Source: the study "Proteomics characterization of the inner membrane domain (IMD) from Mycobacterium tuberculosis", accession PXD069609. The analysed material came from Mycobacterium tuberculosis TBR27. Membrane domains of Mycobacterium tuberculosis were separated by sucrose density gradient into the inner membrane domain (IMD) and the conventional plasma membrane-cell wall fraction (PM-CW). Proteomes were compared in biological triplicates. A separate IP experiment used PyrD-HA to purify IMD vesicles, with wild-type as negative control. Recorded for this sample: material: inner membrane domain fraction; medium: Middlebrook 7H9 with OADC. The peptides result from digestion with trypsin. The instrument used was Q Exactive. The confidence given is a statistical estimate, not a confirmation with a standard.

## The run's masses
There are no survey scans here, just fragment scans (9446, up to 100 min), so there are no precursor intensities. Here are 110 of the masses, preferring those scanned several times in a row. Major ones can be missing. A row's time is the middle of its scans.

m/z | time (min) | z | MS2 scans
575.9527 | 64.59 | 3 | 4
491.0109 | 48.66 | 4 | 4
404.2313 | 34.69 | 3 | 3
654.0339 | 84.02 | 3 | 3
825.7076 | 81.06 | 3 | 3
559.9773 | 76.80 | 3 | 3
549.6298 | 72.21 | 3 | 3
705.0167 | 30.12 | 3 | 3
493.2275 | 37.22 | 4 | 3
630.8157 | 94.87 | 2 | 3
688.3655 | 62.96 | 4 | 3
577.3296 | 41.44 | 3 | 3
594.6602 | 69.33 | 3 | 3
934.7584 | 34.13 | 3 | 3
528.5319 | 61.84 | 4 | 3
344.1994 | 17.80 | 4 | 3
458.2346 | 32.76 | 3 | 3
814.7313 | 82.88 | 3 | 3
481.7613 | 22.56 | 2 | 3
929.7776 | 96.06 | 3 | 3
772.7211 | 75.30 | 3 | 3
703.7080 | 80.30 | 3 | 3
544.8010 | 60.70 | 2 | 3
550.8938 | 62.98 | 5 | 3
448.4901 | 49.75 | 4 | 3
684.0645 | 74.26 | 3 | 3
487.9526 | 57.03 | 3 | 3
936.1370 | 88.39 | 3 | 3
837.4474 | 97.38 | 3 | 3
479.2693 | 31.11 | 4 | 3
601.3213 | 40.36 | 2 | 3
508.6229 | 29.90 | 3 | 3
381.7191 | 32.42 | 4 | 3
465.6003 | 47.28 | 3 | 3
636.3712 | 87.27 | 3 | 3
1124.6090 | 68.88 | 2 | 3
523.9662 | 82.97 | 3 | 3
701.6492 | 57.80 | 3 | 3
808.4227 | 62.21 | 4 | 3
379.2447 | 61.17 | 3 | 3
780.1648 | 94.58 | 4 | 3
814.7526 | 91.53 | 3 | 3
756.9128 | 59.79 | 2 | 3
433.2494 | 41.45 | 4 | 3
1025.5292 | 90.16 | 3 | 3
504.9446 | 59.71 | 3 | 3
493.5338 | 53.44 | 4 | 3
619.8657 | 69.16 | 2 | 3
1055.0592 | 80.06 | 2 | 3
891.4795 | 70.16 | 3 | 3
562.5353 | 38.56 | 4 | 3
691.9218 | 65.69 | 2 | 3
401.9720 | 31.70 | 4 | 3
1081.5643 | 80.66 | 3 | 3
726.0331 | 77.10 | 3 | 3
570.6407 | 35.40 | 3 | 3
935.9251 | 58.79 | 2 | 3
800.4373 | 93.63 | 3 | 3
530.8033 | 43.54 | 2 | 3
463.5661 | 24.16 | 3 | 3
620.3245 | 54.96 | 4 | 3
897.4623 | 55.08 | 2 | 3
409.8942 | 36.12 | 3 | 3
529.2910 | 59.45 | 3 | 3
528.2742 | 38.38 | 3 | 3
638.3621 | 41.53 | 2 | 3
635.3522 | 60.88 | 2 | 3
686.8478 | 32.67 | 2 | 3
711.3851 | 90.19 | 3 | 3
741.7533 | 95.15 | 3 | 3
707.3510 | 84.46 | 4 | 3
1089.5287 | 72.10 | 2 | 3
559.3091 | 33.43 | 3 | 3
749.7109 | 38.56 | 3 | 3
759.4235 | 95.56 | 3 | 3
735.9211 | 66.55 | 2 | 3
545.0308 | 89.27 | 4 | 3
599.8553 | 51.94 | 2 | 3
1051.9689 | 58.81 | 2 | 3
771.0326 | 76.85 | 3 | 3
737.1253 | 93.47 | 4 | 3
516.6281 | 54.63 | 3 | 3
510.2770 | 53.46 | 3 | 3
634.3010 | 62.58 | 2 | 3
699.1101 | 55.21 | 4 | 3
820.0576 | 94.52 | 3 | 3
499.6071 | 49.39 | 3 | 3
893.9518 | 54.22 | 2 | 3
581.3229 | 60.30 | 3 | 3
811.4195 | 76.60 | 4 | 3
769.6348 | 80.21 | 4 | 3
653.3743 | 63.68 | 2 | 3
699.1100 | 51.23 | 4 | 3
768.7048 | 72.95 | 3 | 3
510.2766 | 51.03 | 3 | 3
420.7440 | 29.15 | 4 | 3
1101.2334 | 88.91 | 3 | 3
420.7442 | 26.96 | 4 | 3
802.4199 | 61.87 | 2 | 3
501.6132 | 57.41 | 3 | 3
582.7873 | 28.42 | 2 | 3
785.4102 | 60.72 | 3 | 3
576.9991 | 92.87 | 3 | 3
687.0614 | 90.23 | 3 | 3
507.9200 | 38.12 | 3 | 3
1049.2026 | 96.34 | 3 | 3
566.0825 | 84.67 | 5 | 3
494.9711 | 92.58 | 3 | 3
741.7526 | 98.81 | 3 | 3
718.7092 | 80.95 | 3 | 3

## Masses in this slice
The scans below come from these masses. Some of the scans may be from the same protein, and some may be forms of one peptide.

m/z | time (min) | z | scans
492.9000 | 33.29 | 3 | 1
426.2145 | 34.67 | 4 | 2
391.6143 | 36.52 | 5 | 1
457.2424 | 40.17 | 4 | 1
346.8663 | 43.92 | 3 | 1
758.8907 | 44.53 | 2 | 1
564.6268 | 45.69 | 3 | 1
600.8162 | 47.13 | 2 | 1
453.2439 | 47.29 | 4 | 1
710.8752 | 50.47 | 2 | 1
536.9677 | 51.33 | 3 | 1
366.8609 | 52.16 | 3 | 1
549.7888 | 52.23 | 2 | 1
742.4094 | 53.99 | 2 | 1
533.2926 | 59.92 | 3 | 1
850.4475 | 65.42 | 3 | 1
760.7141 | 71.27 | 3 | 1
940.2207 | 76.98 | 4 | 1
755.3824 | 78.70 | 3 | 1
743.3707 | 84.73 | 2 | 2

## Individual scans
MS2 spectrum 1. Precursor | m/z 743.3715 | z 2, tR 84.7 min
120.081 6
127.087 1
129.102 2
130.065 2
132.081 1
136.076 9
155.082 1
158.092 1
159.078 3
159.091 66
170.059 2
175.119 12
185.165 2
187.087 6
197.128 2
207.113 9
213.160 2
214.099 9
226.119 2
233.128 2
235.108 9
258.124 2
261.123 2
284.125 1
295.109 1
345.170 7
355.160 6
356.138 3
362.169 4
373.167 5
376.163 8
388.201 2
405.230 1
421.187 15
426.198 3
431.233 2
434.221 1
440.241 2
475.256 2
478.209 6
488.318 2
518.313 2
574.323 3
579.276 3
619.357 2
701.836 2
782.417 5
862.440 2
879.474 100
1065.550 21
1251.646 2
Top candidate: YAWWPYTLVMR [0.99]
Peaks accounted for: y1 175.119, y3 405.230, y4 518.313, y5 619.357, y6 782.417, y7 879.474, y7 2+ 440.241, y8 1065.550, y9 1251.646, b2 235.108, b3 421.187, y1-NH3 158.092, y3-NH3 388.201, y7-NH3 862.440, y7-H2O 2+ 431.233, a2 207.113, int LV-CO 185.165, int LV 213.160, int PY-CO 233.128, int AW 258.124, int PY 261.123, int WW-CO 345.170, int PYT 362.169, int WW 373.167, int PYTL 475.256, int PYTLV 574.323, imm Y 136.076, imm W 159.091

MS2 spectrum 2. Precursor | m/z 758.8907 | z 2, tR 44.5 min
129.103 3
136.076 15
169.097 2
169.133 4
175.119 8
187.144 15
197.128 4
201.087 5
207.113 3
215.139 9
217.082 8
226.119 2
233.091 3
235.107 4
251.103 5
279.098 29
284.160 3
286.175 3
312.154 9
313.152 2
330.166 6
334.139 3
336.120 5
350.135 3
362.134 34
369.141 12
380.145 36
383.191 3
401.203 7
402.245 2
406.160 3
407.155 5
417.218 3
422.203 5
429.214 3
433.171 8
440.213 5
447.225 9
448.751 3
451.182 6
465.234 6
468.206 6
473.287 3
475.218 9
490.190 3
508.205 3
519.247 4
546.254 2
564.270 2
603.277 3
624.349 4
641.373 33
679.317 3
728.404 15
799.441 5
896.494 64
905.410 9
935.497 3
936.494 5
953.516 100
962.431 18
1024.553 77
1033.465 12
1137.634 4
Top candidate: YDTIAGPASPAANLR [0.99]
Peaks accounted for: y1 175.119, y3 402.245, y4 473.287, y6 641.373, y7 728.404, y8 799.441, y9 896.494, y9 2+ 448.751, y10 953.516, y11 1024.553, y12 1137.634, b2 279.098, b3 380.145, b5 564.270, y6-NH3 624.349, y10-H2O 935.497, y10-NH3 936.494, b3-H2O 362.134, b4-H2O 475.218, b5-H2O 546.254, b6-H2O 603.277, a2 251.103, int PA 169.097, int TI-CO 187.144, int TI-H2O 197.128, int TI 215.139, int DT 217.082, int AGP 226.119, int TIA 286.175, int DTI-H2O 312.154, int GPAS 313.152, int DTI 330.166, int DTIA 401.203, imm Y 136.076

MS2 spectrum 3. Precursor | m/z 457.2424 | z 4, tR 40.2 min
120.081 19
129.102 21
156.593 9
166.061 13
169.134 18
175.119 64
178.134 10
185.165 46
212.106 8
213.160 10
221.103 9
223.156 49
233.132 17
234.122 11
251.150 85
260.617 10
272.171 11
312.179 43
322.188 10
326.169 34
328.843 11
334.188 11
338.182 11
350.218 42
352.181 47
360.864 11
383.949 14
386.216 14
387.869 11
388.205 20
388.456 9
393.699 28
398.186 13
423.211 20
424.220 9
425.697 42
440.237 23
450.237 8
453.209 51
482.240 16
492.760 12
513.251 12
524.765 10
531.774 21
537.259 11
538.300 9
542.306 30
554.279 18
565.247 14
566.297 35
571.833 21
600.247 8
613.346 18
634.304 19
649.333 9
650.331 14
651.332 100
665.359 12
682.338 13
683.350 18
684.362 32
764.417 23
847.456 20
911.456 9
Top candidate: VLHISDLHM(+15.99)LPNQHR [0.99]
Peaks accounted for: y1 175.119, y2 312.179, y2 2+ 156.593, y3 440.237, y4 554.279, y5 651.332, y5 2+ 326.169, y6 764.417, y7 911.456, y8 2+ 524.765, y9 3+ 387.869, y11 2+ 682.338, b2 213.160, b3 350.218, b6 665.359, b9 2+ 531.774, y3-NH3 423.211, y3-NH3 2+ 212.106, y4-NH3 537.259, y5-NH3 634.304, y7-CH4SO 847.456, y8-CH4SO 2+ 492.760, y11-CH4SO 2+ 650.331, a2 185.165, int LH-CO 223.156, int LH 251.150, int HIS 338.182, int LHM(+15.99) 398.186, int HISD 453.209, y3-NH3 isotope 424.220

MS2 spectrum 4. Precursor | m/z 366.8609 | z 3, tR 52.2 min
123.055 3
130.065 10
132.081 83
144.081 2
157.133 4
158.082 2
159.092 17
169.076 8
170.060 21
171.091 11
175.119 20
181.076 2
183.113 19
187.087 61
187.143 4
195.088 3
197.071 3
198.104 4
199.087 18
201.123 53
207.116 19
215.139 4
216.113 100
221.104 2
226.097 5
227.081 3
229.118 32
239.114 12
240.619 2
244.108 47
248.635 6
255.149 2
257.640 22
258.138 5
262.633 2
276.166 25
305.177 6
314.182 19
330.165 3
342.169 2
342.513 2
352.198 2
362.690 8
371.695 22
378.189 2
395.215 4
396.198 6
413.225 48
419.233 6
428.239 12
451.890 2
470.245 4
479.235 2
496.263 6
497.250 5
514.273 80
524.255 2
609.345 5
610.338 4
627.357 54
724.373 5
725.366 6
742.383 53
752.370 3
Top candidate: GWLDLTHTR [0.99]
Peaks accounted for: y1 175.119, y2 276.166, y3 413.225, y3 2+ 207.116, y4 514.273, y4 2+ 257.640, y5 627.357, y5 2+ 314.182, y6 742.383, y6 2+ 371.695, y7 2+ 428.239, b2 244.108, y3-H2O 395.215, y3-NH3 396.198, y4-H2O 496.263, y4-NH3 497.250, y4-H2O 2+ 248.635, y5-H2O 609.345, y5-H2O 2+ 305.177, y6-H2O 724.373, y6-H2O 2+ 362.690, y7-H2O 2+ 419.233, b2-H2O 226.097, a2 216.113, int LT-CO 187.143, int LD-CO 201.123, int LT 215.139, int TH-H2O 221.104, int LD 229.118, int TH 239.114, int DLT 330.165, int LTH 352.198, imm W 159.092, y4 2+ isotope 258.138

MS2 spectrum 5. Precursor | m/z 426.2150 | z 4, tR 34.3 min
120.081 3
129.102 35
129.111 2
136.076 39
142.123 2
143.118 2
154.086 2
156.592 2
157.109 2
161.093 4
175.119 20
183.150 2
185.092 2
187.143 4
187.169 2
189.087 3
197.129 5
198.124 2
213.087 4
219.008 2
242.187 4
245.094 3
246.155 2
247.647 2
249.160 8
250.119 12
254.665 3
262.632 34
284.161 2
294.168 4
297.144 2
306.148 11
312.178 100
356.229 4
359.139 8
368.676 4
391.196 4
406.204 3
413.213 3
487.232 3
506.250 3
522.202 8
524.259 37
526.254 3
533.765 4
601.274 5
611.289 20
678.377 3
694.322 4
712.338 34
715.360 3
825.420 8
Top candidate: LKNPM(+15.99)NYLTSPDHR [0.99]
Peaks accounted for: y1 175.119, y2 312.178, y2 2+ 156.592, y4 524.259, y4 2+ 262.632, y5 611.289, y5 2+ 306.148, y6 712.338, y7 825.420, y7 2+ 413.213, b2 242.187, b3 356.229, y1-H2O 157.109, y2-H2O 294.168, y4-H2O 506.250, y5-H2O 2+ 297.144, y6-H2O 694.322, int TS-CO 161.093, int SP 185.092, int TS 189.087, int PD 213.087, int PM(+15.99) 245.094, int NPM(+15.99) 359.139, int NYL 391.196, int KNPM(+15.99) 487.232, int PM(+15.99)NY 522.202, imm R 129.111, imm Y 136.076

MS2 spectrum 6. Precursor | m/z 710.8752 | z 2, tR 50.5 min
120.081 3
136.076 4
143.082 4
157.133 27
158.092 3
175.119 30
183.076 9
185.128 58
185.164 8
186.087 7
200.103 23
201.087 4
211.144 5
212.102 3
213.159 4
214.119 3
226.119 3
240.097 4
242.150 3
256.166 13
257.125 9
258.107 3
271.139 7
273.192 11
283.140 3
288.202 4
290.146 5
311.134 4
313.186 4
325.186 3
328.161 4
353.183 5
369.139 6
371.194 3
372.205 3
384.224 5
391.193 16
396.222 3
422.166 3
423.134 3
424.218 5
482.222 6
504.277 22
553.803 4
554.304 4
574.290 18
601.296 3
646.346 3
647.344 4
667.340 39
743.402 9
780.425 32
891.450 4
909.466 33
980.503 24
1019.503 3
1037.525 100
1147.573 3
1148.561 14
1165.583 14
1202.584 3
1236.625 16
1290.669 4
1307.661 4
Top candidate: LAAQGAELYLTDR [0.99]
Peaks accounted for: y1 175.119, y2 290.146, y3 391.193, y4 504.277, y5 667.340, y6 780.425, y7 909.466, y8 980.503, y9 1037.525, y10 1165.583, y11 1236.625, y12 1307.661, b2 185.128, b3 256.166, b4 384.224, y1-NH3 158.092, y7-H2O 891.450, y10-H2O 1147.573, y10-NH3 1148.561, y10-H2O 2+ 574.290, b5-NH3 424.218, a2 157.133, int AA 143.082, int AE-H2O 183.076, int QG 186.087, int AQ 200.103, int AE 201.087, int GAE-H2O 240.097, int AQG 257.125, int GAE 258.107, int AAQ 271.139, int AAQG 328.161, int GAEL 371.194, imm Y 136.076

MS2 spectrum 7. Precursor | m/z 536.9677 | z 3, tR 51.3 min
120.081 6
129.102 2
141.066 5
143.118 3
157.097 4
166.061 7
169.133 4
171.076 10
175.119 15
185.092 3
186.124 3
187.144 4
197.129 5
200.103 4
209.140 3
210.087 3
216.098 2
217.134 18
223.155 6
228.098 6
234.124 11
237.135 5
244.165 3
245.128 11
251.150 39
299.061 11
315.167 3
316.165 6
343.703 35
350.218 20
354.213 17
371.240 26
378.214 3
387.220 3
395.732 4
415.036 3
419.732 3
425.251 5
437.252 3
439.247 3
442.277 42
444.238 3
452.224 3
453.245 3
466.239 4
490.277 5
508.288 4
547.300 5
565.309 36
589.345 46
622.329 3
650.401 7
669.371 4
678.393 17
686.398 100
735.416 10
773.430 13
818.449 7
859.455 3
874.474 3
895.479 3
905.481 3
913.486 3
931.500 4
Top candidate: LHVSAGIGTSPFAPVR [0.99]
Peaks accounted for: y1 175.119, y3 371.240, y3 2+ 186.124, y4 442.277, y5 589.345, y6 686.398, y6 2+ 343.703, y7 773.430, y7 2+ 387.220, y8 874.474, y9 931.500, b2 251.150, b3 350.218, b4 437.252, b5 508.288, b6 565.309, b7 678.393, b8 735.416, y3-NH3 354.213, y4-NH3 425.251, y6-NH3 669.371, y7-H2O 2+ 378.214, y9-H2O 913.486, b5-H2O 490.277, b6-H2O 547.300, b9-H2O 818.449, b10-H2O 905.481, b10-H2O 2+ 453.245, a2 223.155, a7 650.401, int SP-CO 157.097, int PV-CO 169.133, int SP 185.092, int PV 197.129, int HV-CO 209.140, int SAG 216.098, int PF-CO 217.134, int HV 237.135, int PF 245.128, int VSAG 315.167, int PFA 316.165, imm F 120.081

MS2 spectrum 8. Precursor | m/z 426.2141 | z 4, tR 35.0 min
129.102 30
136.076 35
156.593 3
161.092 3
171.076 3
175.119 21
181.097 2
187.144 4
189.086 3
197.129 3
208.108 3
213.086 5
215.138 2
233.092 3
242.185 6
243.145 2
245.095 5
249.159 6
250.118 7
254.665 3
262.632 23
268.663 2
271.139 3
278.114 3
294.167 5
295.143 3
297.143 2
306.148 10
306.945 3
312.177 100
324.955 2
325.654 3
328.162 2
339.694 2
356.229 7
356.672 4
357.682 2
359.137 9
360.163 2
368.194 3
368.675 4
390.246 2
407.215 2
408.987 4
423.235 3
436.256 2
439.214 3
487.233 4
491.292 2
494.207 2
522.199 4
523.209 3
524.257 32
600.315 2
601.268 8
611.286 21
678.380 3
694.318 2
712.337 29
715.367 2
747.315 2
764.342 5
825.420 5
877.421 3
The same precursor as scan 5. Recurring here: scan 5's y2, y2 2+, y4, y4 2+, y5, y5 2+, y6 and y7.
Top candidate: LKNPM(+15.99)NYLTSPDHR [0.99]
Peaks accounted for: y1 175.119, y2 312.177, y2 2+ 156.593, y4 524.257, y4 2+ 262.632, y5 611.286, y5 2+ 306.148, y6 712.337, y6 2+ 356.672, y7 825.420, b2 242.185, b3 356.229, b5 600.315, b6 2+ 357.682, b7 877.421, b7 2+ 439.214, y2-H2O 294.167, y5-H2O 2+ 297.143, b4-NH3 436.256, int TS-CO 161.092, int TS-H2O 171.076, int LT-CO 187.144, int TS 189.086, int LT-H2O 197.129, int PD 213.086, int LT 215.138, int KN 243.145, int PM(+15.99) 245.095, int NY-CO 250.118, int NY 278.114, int NPM(+15.99) 359.137, int KNPM(+15.99) 487.233, int PM(+15.99)NY 522.199, imm Y 136.076, int PM(+15.99)NY isotope 523.209

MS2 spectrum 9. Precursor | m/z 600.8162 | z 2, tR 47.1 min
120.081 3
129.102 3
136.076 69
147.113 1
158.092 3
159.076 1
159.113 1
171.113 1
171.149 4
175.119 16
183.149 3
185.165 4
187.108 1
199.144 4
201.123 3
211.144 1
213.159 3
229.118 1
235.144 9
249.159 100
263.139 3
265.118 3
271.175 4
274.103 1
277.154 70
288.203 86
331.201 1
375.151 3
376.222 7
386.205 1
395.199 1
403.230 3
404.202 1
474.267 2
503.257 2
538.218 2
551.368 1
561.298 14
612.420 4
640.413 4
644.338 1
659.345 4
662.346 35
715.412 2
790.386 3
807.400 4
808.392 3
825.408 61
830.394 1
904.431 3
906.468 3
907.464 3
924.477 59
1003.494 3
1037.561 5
Top candidate: YLVYTSADIR [0.99]
Peaks accounted for: y1 175.119, y2 288.203, y3 403.230, y4 474.267, y5 561.298, y6 662.346, y7 825.408, y8 924.477, y9 1037.561, b2 277.154, b3 376.222, y1-NH3 158.092, y2-NH3 271.175, y3-NH3 386.205, y6-H2O 644.338, y7-H2O 807.400, y7-H2O 2+ 404.202, y8-H2O 906.468, a2 249.159, int SA 159.076, int LV-CO 185.165, int DI-CO 201.123, int LV 213.159, int DI 229.118, int VY-CO 235.144, int VY 263.139, int YT 265.118, int SAD 274.103, int TSAD 375.151, imm Y 136.076, y7-H2O isotope 808.392, y8-H2O isotope 907.464

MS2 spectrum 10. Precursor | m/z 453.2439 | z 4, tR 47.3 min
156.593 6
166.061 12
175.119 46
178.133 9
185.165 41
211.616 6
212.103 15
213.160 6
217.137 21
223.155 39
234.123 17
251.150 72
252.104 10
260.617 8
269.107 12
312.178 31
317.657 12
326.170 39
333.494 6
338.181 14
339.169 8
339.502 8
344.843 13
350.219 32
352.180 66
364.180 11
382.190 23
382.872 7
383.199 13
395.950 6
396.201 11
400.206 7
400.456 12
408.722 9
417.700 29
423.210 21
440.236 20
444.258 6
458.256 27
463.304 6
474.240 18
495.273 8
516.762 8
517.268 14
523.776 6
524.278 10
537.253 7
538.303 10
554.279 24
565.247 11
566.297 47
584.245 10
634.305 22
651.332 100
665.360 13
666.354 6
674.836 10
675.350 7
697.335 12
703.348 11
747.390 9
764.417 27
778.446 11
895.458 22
Compared with scan 3, the neutral mass is about 15.99 Da lighter. Recurring here: that scan's y1, y2, y2 2+, y3, y4, y5, y5 2+ and y6. Moved by the same mass, divided by the ion's charge: that scan's b9 2+ to 523.776, y7 to 895.458, y8 2+ to 516.762.
Top candidate: VLHISDLHMLPNQHR [0.99]
Peaks accounted for: y1 175.119, y2 312.178, y2 2+ 156.593, y3 440.236, y4 554.279, y5 651.332, y5 2+ 326.170, y6 764.417, y7 895.458, y8 2+ 516.762, y8 3+ 344.843, y13 4+ 400.206, b2 213.160, b3 350.219, b4 463.304, b6 665.360, b7 778.446, b8 2+ 458.256, b9 2+ 523.776, y3-NH3 423.210, y4-NH3 537.253, y5-NH3 634.305, y5-NH3 2+ 317.657, y6-NH3 747.390, a2 185.165, int PN 212.103, int LH-CO 223.155, int LH 251.150, int HM 269.107, int HIS 338.181, int LHM 382.190, int LHML 495.273, int LHM isotope 383.199, y13 4+ isotope 400.456, b6 isotope 666.354

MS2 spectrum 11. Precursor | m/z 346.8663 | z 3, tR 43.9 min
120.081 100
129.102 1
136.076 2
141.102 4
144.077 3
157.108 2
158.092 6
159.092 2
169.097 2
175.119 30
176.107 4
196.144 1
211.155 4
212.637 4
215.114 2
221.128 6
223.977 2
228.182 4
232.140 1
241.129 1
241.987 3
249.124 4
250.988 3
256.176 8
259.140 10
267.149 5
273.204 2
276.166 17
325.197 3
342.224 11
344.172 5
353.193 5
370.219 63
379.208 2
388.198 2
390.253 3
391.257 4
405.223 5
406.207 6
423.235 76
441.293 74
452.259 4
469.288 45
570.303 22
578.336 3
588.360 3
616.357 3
Top candidate: RVNVFFTR [0.99]
Peaks accounted for: y1 175.119, y2 276.166, y3 423.235, y4 570.303, b2 256.176, b3 370.219, b4 469.288, b5 616.357, y1-H2O 157.108, y1-NH3 158.092, y2-NH3 259.140, y3-H2O 405.223, y3-NH3 406.207, b2-NH3 2+ 120.081, b3-NH3 353.193, b4-NH3 452.259, a2 228.182, a3 342.224, a4 441.293, a5 588.360, int FT-CO 221.128, int FT 249.124

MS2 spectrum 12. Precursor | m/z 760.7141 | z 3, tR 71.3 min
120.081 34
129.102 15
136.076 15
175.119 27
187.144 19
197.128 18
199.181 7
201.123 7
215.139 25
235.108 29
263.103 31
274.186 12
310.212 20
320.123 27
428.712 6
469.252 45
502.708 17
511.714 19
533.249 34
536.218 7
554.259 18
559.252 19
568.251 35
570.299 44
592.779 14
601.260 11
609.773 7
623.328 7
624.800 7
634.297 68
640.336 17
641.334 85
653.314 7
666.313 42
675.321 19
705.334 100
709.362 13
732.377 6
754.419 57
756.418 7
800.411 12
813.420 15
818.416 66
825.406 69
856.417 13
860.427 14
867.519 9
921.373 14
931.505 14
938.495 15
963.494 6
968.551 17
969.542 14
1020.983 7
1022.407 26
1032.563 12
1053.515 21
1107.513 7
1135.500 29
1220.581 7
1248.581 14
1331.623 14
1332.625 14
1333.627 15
Top candidate: FC(+57.02)C(+57.02)RPEATLLTLIATPM(+15.99)GGR [0.99]
Peaks accounted for: y1 175.119, y5 533.249, y6 634.297, y7 705.334, y8 818.416, y9 931.505, y10 1032.563, b7 921.373, b8 1022.407, b8 2+ 511.714, b9 1135.500, b9 2+ 568.251, b10 1248.581, b10 2+ 624.800, b11 2+ 675.321, b19 2+ 1053.515, y5-CH4SO 469.252, y6-CH4SO 570.299, y7-CH4SO 641.334, y8-CH4SO 754.419, y8-H2O 800.411, y10-CH4SO 968.551, b8-H2O 2+ 502.708, b9-H2O 2+ 559.252, b11-H2O 1331.623, b11-NH3 1332.625, b11-H2O 2+ 666.313, a9 1107.513, a10 1220.581, int TL-CO 187.144, int TL-H2O 197.128, int TL 215.139, imm F 120.081, y10-CH4SO isotope 969.542, b11-NH3 isotope 1333.627

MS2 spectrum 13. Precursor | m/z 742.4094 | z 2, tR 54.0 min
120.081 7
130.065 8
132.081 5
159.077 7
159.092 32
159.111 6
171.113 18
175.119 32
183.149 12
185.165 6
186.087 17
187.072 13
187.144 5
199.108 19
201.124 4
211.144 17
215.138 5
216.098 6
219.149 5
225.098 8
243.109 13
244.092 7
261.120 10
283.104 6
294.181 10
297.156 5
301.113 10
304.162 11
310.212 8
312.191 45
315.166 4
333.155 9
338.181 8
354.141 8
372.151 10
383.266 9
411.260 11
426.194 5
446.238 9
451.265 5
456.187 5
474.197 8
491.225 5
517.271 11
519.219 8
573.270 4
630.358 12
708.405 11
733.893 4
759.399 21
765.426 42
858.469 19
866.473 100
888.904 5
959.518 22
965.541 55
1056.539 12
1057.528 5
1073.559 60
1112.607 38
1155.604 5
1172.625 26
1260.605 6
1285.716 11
Top candidate: TPLVNTVEIAGVDR [0.99]
Peaks accounted for: y1 175.119, y4 446.238, y5 517.271, y6 630.358, y7 759.399, y8 858.469, y9 959.518, y10 1073.559, y11 1172.625, y12 1285.716, b2 199.108, b3 312.191, b4 411.260, y10-NH3 1056.539, y11-NH3 1155.604, b3-H2O 294.181, a2 171.113, a4 383.266, p-NH3 2+ 733.893, int VNT-H2O 297.156, int PLV 310.212, int VNT 315.166, y10-NH3 isotope 1057.528

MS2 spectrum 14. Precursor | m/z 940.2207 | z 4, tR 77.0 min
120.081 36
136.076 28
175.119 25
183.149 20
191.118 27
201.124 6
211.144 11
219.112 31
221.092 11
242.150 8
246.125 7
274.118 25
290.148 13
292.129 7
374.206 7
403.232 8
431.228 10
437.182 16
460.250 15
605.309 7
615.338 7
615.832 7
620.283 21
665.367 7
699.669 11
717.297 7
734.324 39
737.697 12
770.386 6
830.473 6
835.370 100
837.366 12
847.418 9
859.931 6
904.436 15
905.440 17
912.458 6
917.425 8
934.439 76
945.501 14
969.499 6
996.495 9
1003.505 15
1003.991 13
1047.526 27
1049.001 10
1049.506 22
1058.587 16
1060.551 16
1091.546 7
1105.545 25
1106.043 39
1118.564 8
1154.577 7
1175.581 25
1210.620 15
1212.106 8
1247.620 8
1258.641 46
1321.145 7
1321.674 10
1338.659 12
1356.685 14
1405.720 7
Top candidate: FAADGYQLVLAGHTHGGQLC(+57.02)LPLYGALVTNC(+57.02)GLDR [0.99]
Peaks accounted for: y1 175.119, y3 403.232, y4 460.250, y5 620.283, y6 734.324, y7 835.370, y8 934.439, y9 1047.526, y10 1118.564, y11 1175.581, y12 1338.659, b2 219.112, b3 290.148, b20 2+ 1049.001, b20 3+ 699.669, b21 2+ 1105.545, b23 2+ 1210.620, y6-NH3 717.297, y8-NH3 917.425, a2 191.118, int LP-CO 183.149, int VT 201.124, int LP 211.144, int GY 221.092, int QL 242.150, int LC(+57.02)-CO 246.125, int LC(+57.02) 274.118, int YQ 292.129, int PLY 374.206, int PLYG 431.228, imm F 120.081, imm Y 136.076, b20 2+ isotope 1049.506, b21 2+ isotope 1106.043

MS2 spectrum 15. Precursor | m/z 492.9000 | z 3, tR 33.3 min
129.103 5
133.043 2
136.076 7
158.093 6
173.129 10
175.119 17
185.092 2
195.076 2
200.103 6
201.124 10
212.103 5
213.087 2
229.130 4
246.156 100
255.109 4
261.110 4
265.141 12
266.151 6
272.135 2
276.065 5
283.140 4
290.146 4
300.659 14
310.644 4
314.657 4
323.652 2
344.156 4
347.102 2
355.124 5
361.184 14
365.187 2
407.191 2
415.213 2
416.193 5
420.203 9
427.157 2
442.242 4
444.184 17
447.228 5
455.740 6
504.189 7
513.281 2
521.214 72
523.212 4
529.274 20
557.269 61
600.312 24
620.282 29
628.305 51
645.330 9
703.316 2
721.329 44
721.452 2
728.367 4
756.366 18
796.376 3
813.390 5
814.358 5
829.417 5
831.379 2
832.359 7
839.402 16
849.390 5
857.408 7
Top candidate: DRDGLAQTVC(+57.02)DAR [0.99]
Peaks accounted for: y1 175.119, y2 246.156, y3 361.184, y4 521.214, y4 2+ 261.110, y5 620.282, y5 2+ 310.644, y6 721.329, y7 849.390, b2 272.135, b4 444.184, b5 557.269, b6 628.305, b6 2+ 314.657, b7 756.366, b8 857.408, y1-NH3 158.093, y2-NH3 229.130, y3-NH3 344.156, y4-NH3 504.189, y6-H2O 703.316, y7-H2O 831.379, y7-NH3 832.359, y7-H2O 2+ 416.193, b2-NH3 255.109, b4-NH3 427.157, b8-H2O 839.402, b8-H2O 2+ 420.203, a5 529.274, a6 600.312, a7 728.367, a8 829.417, int TV-CO 173.129, int AQ 200.103, int TV 201.124, int C(+57.02)D 276.065, int C(+57.02)DA 347.102, int RDGL 442.242, imm C(cam) 133.043

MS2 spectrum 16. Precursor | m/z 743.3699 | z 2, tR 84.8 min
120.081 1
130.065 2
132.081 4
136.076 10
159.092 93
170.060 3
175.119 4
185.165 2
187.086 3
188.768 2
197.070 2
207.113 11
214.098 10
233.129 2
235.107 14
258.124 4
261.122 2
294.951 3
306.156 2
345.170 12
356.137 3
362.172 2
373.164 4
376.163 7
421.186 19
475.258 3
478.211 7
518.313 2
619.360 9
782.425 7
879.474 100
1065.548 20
The same precursor as scan 1 and at about the same time. The peaks in common include that scan's b2, b3, y1, y4, y5, y6, y7 and y8.
Top candidate: YAWWPYTLVMR [0.99]
Peaks accounted for: y1 175.119, y2 306.156, y4 518.313, y5 619.360, y6 782.425, y7 879.474, y8 1065.548, b2 235.107, b3 421.186, a2 207.113, int PY-CO 233.129, int AW 258.124, int PY 261.122, int WW-CO 345.170, int PYT 362.172, int WW 373.164, int PYTL 475.258, imm Y 136.076, imm W 159.092

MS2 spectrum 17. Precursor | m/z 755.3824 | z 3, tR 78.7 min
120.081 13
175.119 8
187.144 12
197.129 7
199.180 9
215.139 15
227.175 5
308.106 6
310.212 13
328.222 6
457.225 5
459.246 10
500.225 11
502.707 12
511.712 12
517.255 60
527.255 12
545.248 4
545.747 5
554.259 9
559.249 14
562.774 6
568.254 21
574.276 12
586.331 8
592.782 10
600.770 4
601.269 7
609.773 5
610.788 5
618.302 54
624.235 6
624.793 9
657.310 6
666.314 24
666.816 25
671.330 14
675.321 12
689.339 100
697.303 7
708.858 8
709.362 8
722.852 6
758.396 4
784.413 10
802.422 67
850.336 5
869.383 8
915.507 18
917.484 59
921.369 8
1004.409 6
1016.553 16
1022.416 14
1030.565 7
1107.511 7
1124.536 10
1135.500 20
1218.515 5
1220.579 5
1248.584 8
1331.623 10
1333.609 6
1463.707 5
Relative to scan 12, the neutral mass is about 16.00 Da lighter. Recurring here: scan 12's b8, b8 2+, b9, b9 2+, b10, b10 2+, b11 2+ and y1. Moved by the same mass: that scan's y5 to 517.255, y6 to 618.302, y7 to 689.339, y8 to 802.422, y9 to 915.507.
Top candidate: FC(+57.02)C(+57.02)RPEATLLTLIATPMGGR [0.99]
Peaks accounted for: y1 175.119, y5 517.255, y6 618.302, y7 689.339, y8 802.422, y9 915.507, y10 1016.553, b2 308.106, b4 624.235, b6 850.336, b7 921.369, b8 1022.416, b8 2+ 511.712, b9 1135.500, b9 2+ 568.254, b10 1248.584, b10 2+ 624.793, b11 2+ 675.321, y5-NH3 500.225, y6-NH3 601.269, y7-H2O 671.330, y8-H2O 784.413, b8-H2O 1004.409, b8-H2O 2+ 502.707, b9-H2O 2+ 559.249, b11-H2O 1331.623, b11-H2O 2+ 666.314, b12-H2O 2+ 722.852, a9 1107.511, a10 1220.579, int TL-CO 187.144, int TL-H2O 197.129, int LL-CO 199.180, int TL 215.139, int LL 227.175, int TLL-H2O 310.212, int TLL 328.222, imm F 120.081, b11-H2O 2+ isotope 666.816

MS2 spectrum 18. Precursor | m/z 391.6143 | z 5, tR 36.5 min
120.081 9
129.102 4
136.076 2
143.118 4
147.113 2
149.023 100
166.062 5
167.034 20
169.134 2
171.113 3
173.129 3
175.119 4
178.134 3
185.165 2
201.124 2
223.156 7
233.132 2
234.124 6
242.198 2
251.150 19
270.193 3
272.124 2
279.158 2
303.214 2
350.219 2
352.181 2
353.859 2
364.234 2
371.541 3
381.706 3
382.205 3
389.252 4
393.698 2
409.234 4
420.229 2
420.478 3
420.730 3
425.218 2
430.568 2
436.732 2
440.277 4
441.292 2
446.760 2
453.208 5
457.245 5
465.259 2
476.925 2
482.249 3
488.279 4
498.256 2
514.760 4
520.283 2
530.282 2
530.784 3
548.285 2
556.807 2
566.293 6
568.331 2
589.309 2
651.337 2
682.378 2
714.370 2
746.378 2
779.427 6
Compared with scan 3, the neutral mass is about 128.09 Da heavier. The peaks in common include that scan's b3. Moved by the same mass: scan 3's y1 to 303.214 (y2 here), y2 to 440.277 (y3 here), y3 to 568.331 (y4 here), y4 to 682.378 (y5 here), y5 to 779.427 (y6 here).
Top candidate: VLHISDLHM(+15.99)LPNQHRK [0.90]
Peaks accounted for: y1 147.113, y2 303.214, y3 440.277, y4 568.331, y5 682.378, y6 779.427, y7 2+ 446.760, y8 2+ 520.283, y10 3+ 430.568, y12 2+ 746.378, b3 350.219, y1-H2O 129.102, y6-NH3 2+ 381.706, y8-CH4SO 2+ 488.279, y12-CH4SO 2+ 714.370, a2 185.165

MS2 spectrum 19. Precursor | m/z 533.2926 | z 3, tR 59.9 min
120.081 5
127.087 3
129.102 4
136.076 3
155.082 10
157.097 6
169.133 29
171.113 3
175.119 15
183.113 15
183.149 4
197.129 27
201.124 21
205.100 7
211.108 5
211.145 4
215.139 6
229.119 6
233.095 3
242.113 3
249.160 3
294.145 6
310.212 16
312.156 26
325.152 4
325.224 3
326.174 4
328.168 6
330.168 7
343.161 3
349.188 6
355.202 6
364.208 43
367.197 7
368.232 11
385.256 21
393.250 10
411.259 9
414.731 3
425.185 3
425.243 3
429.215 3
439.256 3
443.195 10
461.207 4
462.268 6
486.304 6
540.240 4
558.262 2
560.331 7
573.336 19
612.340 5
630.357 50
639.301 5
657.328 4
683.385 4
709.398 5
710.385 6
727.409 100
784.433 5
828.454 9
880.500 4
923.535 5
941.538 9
Top candidate: EVTMPVLTPGSTPLR [0.99]
Peaks accounted for: y1 175.119, y3 385.256, y4 486.304, y5 573.336, y6 630.357, y7 727.409, y7 2+ 364.208, y8 828.454, y8 2+ 414.731, y9 941.538, b2 229.119, b3 330.168, b4 461.207, b5 558.262, b6 657.328, y3-NH3 368.232, y6-H2O 612.340, y7-H2O 709.398, y7-NH3 710.385, y7-H2O 2+ 355.202, y9-H2O 923.535, y9-H2O 2+ 462.268, y11-H2O 2+ 560.331, b2-H2O 211.108, b3-H2O 312.156, b4-H2O 443.195, a2 201.124, int PG-CO 127.087, int PG 155.082, int PV-CO 169.133, int PL-CO 183.149, int PV 197.129, int TM-CO 205.100, int PL 211.145, int LT 215.139, int TM 233.095, int PGS 242.113, int PVL 310.212, int MPV 328.168, int TPGS 343.161, int PVLT 411.259, int VTMP 429.215

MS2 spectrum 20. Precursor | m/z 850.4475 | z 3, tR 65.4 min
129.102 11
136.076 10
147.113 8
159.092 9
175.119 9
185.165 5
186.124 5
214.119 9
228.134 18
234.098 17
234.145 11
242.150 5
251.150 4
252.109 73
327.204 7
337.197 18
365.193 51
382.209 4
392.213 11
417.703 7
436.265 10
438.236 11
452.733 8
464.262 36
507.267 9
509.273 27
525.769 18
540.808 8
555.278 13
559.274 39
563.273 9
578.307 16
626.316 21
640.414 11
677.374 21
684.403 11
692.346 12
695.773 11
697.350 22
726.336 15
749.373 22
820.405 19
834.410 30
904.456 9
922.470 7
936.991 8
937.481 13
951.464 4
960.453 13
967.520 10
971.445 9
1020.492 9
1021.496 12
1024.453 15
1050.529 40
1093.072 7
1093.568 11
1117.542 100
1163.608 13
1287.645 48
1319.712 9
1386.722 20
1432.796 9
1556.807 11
Top candidate: GGHLVNVSSAAGLVGLPWHAAYSASK [0.99]
Peaks accounted for: y1 147.113, y2 234.145, y4 392.213, y5 555.278, y6 626.316, y7 697.350, y8 834.410, y8 2+ 417.703, y9 1020.492, y10 1117.542, y10 2+ 559.274, y12 1287.645, y13 1386.722, y15 1556.807, y19 2+ 936.991, y22 2+ 1093.072, b3 252.109, b4 365.193, b5 464.262, b6 578.307, b7 677.374, b10 922.470, b12 1050.529, b12 2+ 525.769, b13 1163.608, b15 1319.712, b16 1432.796, y1-H2O 129.102, b3-H2O 234.098, b10-H2O 904.456, b10-H2O 2+ 452.733, a4 337.197, a5 436.265, int VN-CO 186.124, int VN 214.119, int AGL 242.150, int HL 251.150, int LVN 327.204, int PWHAA 563.273, int PWHAAY 726.336, imm Y 136.076, imm W 159.092, y19 2+ isotope 937.481, y9 isotope 1021.496, y22 2+ isotope 1093.568

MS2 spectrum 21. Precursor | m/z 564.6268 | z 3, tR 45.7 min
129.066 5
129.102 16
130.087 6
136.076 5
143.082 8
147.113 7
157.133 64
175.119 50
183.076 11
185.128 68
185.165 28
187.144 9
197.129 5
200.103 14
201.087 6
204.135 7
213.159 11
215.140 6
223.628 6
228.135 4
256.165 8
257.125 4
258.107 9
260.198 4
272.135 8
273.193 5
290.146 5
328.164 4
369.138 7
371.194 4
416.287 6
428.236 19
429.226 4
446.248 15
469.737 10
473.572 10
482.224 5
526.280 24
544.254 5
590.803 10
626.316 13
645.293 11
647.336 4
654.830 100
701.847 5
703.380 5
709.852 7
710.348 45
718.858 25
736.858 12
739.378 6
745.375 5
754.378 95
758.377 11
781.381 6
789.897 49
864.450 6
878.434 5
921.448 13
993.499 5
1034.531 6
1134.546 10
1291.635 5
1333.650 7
Relative to scan 6, this peptide measures about 271.12 Da heavier. The peaks in common include scan 6's b2, b3, y1 and y2.
Top candidate: LAAQGAELYLTDRDR [0.99]
Peaks accounted for: y1 175.119, y2 290.146, y3 446.248, y3 2+ 223.628, y7 2+ 469.737, y8 2+ 526.280, y9 2+ 590.803, y10 2+ 626.316, y11 2+ 654.830, y12 2+ 718.858, y13 2+ 754.378, y14 2+ 789.897, b2 185.128, b3 256.165, y2-H2O 272.135, y3-H2O 428.236, y5-NH3 645.293, y6-NH3 758.377, y7-NH3 921.448, y8-NH3 1034.531, y11-NH3 1291.635, y12-H2O 2+ 709.852, y12-NH3 2+ 710.348, y13-H2O 2+ 745.375, y14-NH3 2+ 781.381, a2 157.133, int GA 129.066, int AA 143.082, int AE-H2O 183.076, int LT-CO 187.144, int LT-H2O 197.129, int AQ 200.103, int AE 201.087, int LT 215.140, int AQG 257.125, int GAE 258.107, int AAQG 328.164, int GAEL 371.194, imm Y 136.076

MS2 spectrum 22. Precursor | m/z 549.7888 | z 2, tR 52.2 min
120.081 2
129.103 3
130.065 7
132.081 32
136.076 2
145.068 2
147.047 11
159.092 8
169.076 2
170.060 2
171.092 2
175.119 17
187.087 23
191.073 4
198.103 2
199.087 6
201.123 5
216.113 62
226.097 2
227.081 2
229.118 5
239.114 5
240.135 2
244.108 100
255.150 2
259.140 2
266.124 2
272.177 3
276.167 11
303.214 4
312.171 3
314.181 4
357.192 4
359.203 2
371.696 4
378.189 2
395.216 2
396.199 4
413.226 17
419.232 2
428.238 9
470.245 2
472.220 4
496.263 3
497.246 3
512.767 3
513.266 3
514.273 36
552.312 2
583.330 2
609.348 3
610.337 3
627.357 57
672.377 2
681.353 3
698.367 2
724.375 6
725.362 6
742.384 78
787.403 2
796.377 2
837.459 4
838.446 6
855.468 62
The same neutral mass as scan 4, at another charge and at about the same time. Recurring here: that scan's y2, y3, y4, y5, y5 2+, y6, y6 2+ and y7 2+.
Top candidate: GWLDLTHTR [0.99]
Peaks accounted for: y1 175.119, y2 276.167, y3 413.226, y4 514.273, y5 627.357, y5 2+ 314.181, y6 742.384, y6 2+ 371.696, y7 855.468, y7 2+ 428.238, b2 244.108, b3 357.192, b4 472.220, y2-NH3 259.140, y3-H2O 395.216, y3-NH3 396.199, y4-H2O 496.263, y4-NH3 497.246, y5-H2O 609.348, y5-NH3 610.337, y6-H2O 724.375, y6-NH3 725.362, y7-H2O 837.459, y7-NH3 838.446, y7-H2O 2+ 419.232, y8-NH3 2+ 512.767, b2-H2O 226.097, a2 216.113, int LD-CO 201.123, int LD 229.118, int TH 239.114, imm W 159.092, y8-NH3 2+ isotope 513.266

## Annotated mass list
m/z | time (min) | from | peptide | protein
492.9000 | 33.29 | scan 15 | DRDGLAQTVC(+57.02)DAR | Short-chain alcohol dehydrogenase/reductase (A0A655E7Y1)
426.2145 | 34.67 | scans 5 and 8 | LKNPM(+15.99)NYLTSPDHR | Metallophosphoesterase (A0A045H961)
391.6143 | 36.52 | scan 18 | VLHISDLHM(+15.99)LPNQHRK | Metallophosphoesterase (A0A045H961)
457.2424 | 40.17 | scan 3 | VLHISDLHM(+15.99)LPNQHR | Metallophosphoesterase (A0A045H961)
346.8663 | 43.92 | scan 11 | RVNVFFTR | Short-chain alcohol dehydrogenase/reductase (A0A655E7Y1)
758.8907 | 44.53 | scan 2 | YDTIAGPASPAANLR | Metallophosphoesterase (A0A045H961)
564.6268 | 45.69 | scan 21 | LAAQGAELYLTDRDR | Short-chain alcohol dehydrogenase/reductase (A0A655E7Y1)
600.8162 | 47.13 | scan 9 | YLVYTSADIR | Short-chain alcohol dehydrogenase/reductase (A0A655E7Y1)
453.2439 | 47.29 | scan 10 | VLHISDLHMLPNQHR | Metallophosphoesterase (A0A045H961)
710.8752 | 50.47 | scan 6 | LAAQGAELYLTDR | Short-chain alcohol dehydrogenase/reductase (A0A655E7Y1)
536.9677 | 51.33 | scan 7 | LHVSAGIGTSPFAPVR | Metallophosphoesterase (A0A045H961)
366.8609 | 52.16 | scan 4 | GWLDLTHTR | Metallophosphoesterase (A0A045H961)
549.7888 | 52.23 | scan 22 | GWLDLTHTR | Metallophosphoesterase (A0A045H961)
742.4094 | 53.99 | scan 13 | TPLVNTVEIAGVDR | Short-chain alcohol dehydrogenase/reductase (A0A655E7Y1)
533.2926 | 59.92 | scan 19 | EVTMPVLTPGSTPLR | Metallophosphoesterase (A0A045H961)
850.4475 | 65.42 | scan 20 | GGHLVNVSSAAGLVGLPWHAAYSASK | Short-chain alcohol dehydrogenase/reductase (A0A655E7Y1)
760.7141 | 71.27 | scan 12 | FC(+57.02)C(+57.02)RPEATLLTLIATPM(+15.99)GGR | Metallophosphoesterase (A0A045H961)
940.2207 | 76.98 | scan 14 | FAADGYQLVLAGHTHGGQLC(+57.02)LPLYGALVTNC(+57.02)GLDR | Metallophosphoesterase (A0A045H961)
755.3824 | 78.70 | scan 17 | FC(+57.02)C(+57.02)RPEATLLTLIATPMGGR | Metallophosphoesterase (A0A045H961)
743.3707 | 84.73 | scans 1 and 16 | YAWWPYTLVMR | Short-chain alcohol dehydrogenase/reductase (A0A655E7Y1)

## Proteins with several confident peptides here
- Scans 1, 6, 9, 11, 13, 15, 16, 20 and 21: 8 peptides of Short-chain alcohol dehydrogenase/reductase (ERS007661_00955, A0A655E7Y1). These scans cover residues 32-57, 142-167, 198-211, 246-255 and 263-281 of its 287 residues.
- Scans 2, 3, 4, 5, 7, 8, 10, 12, 14, 17, 18, 19 and 22: 9 peptides of Metallophosphoesterase (A4S10_03849, A0A045H961). These scans cover residues 38-68, 125-138, 157-165, 190-204, 219-253 and 268-303 of its 319 residues.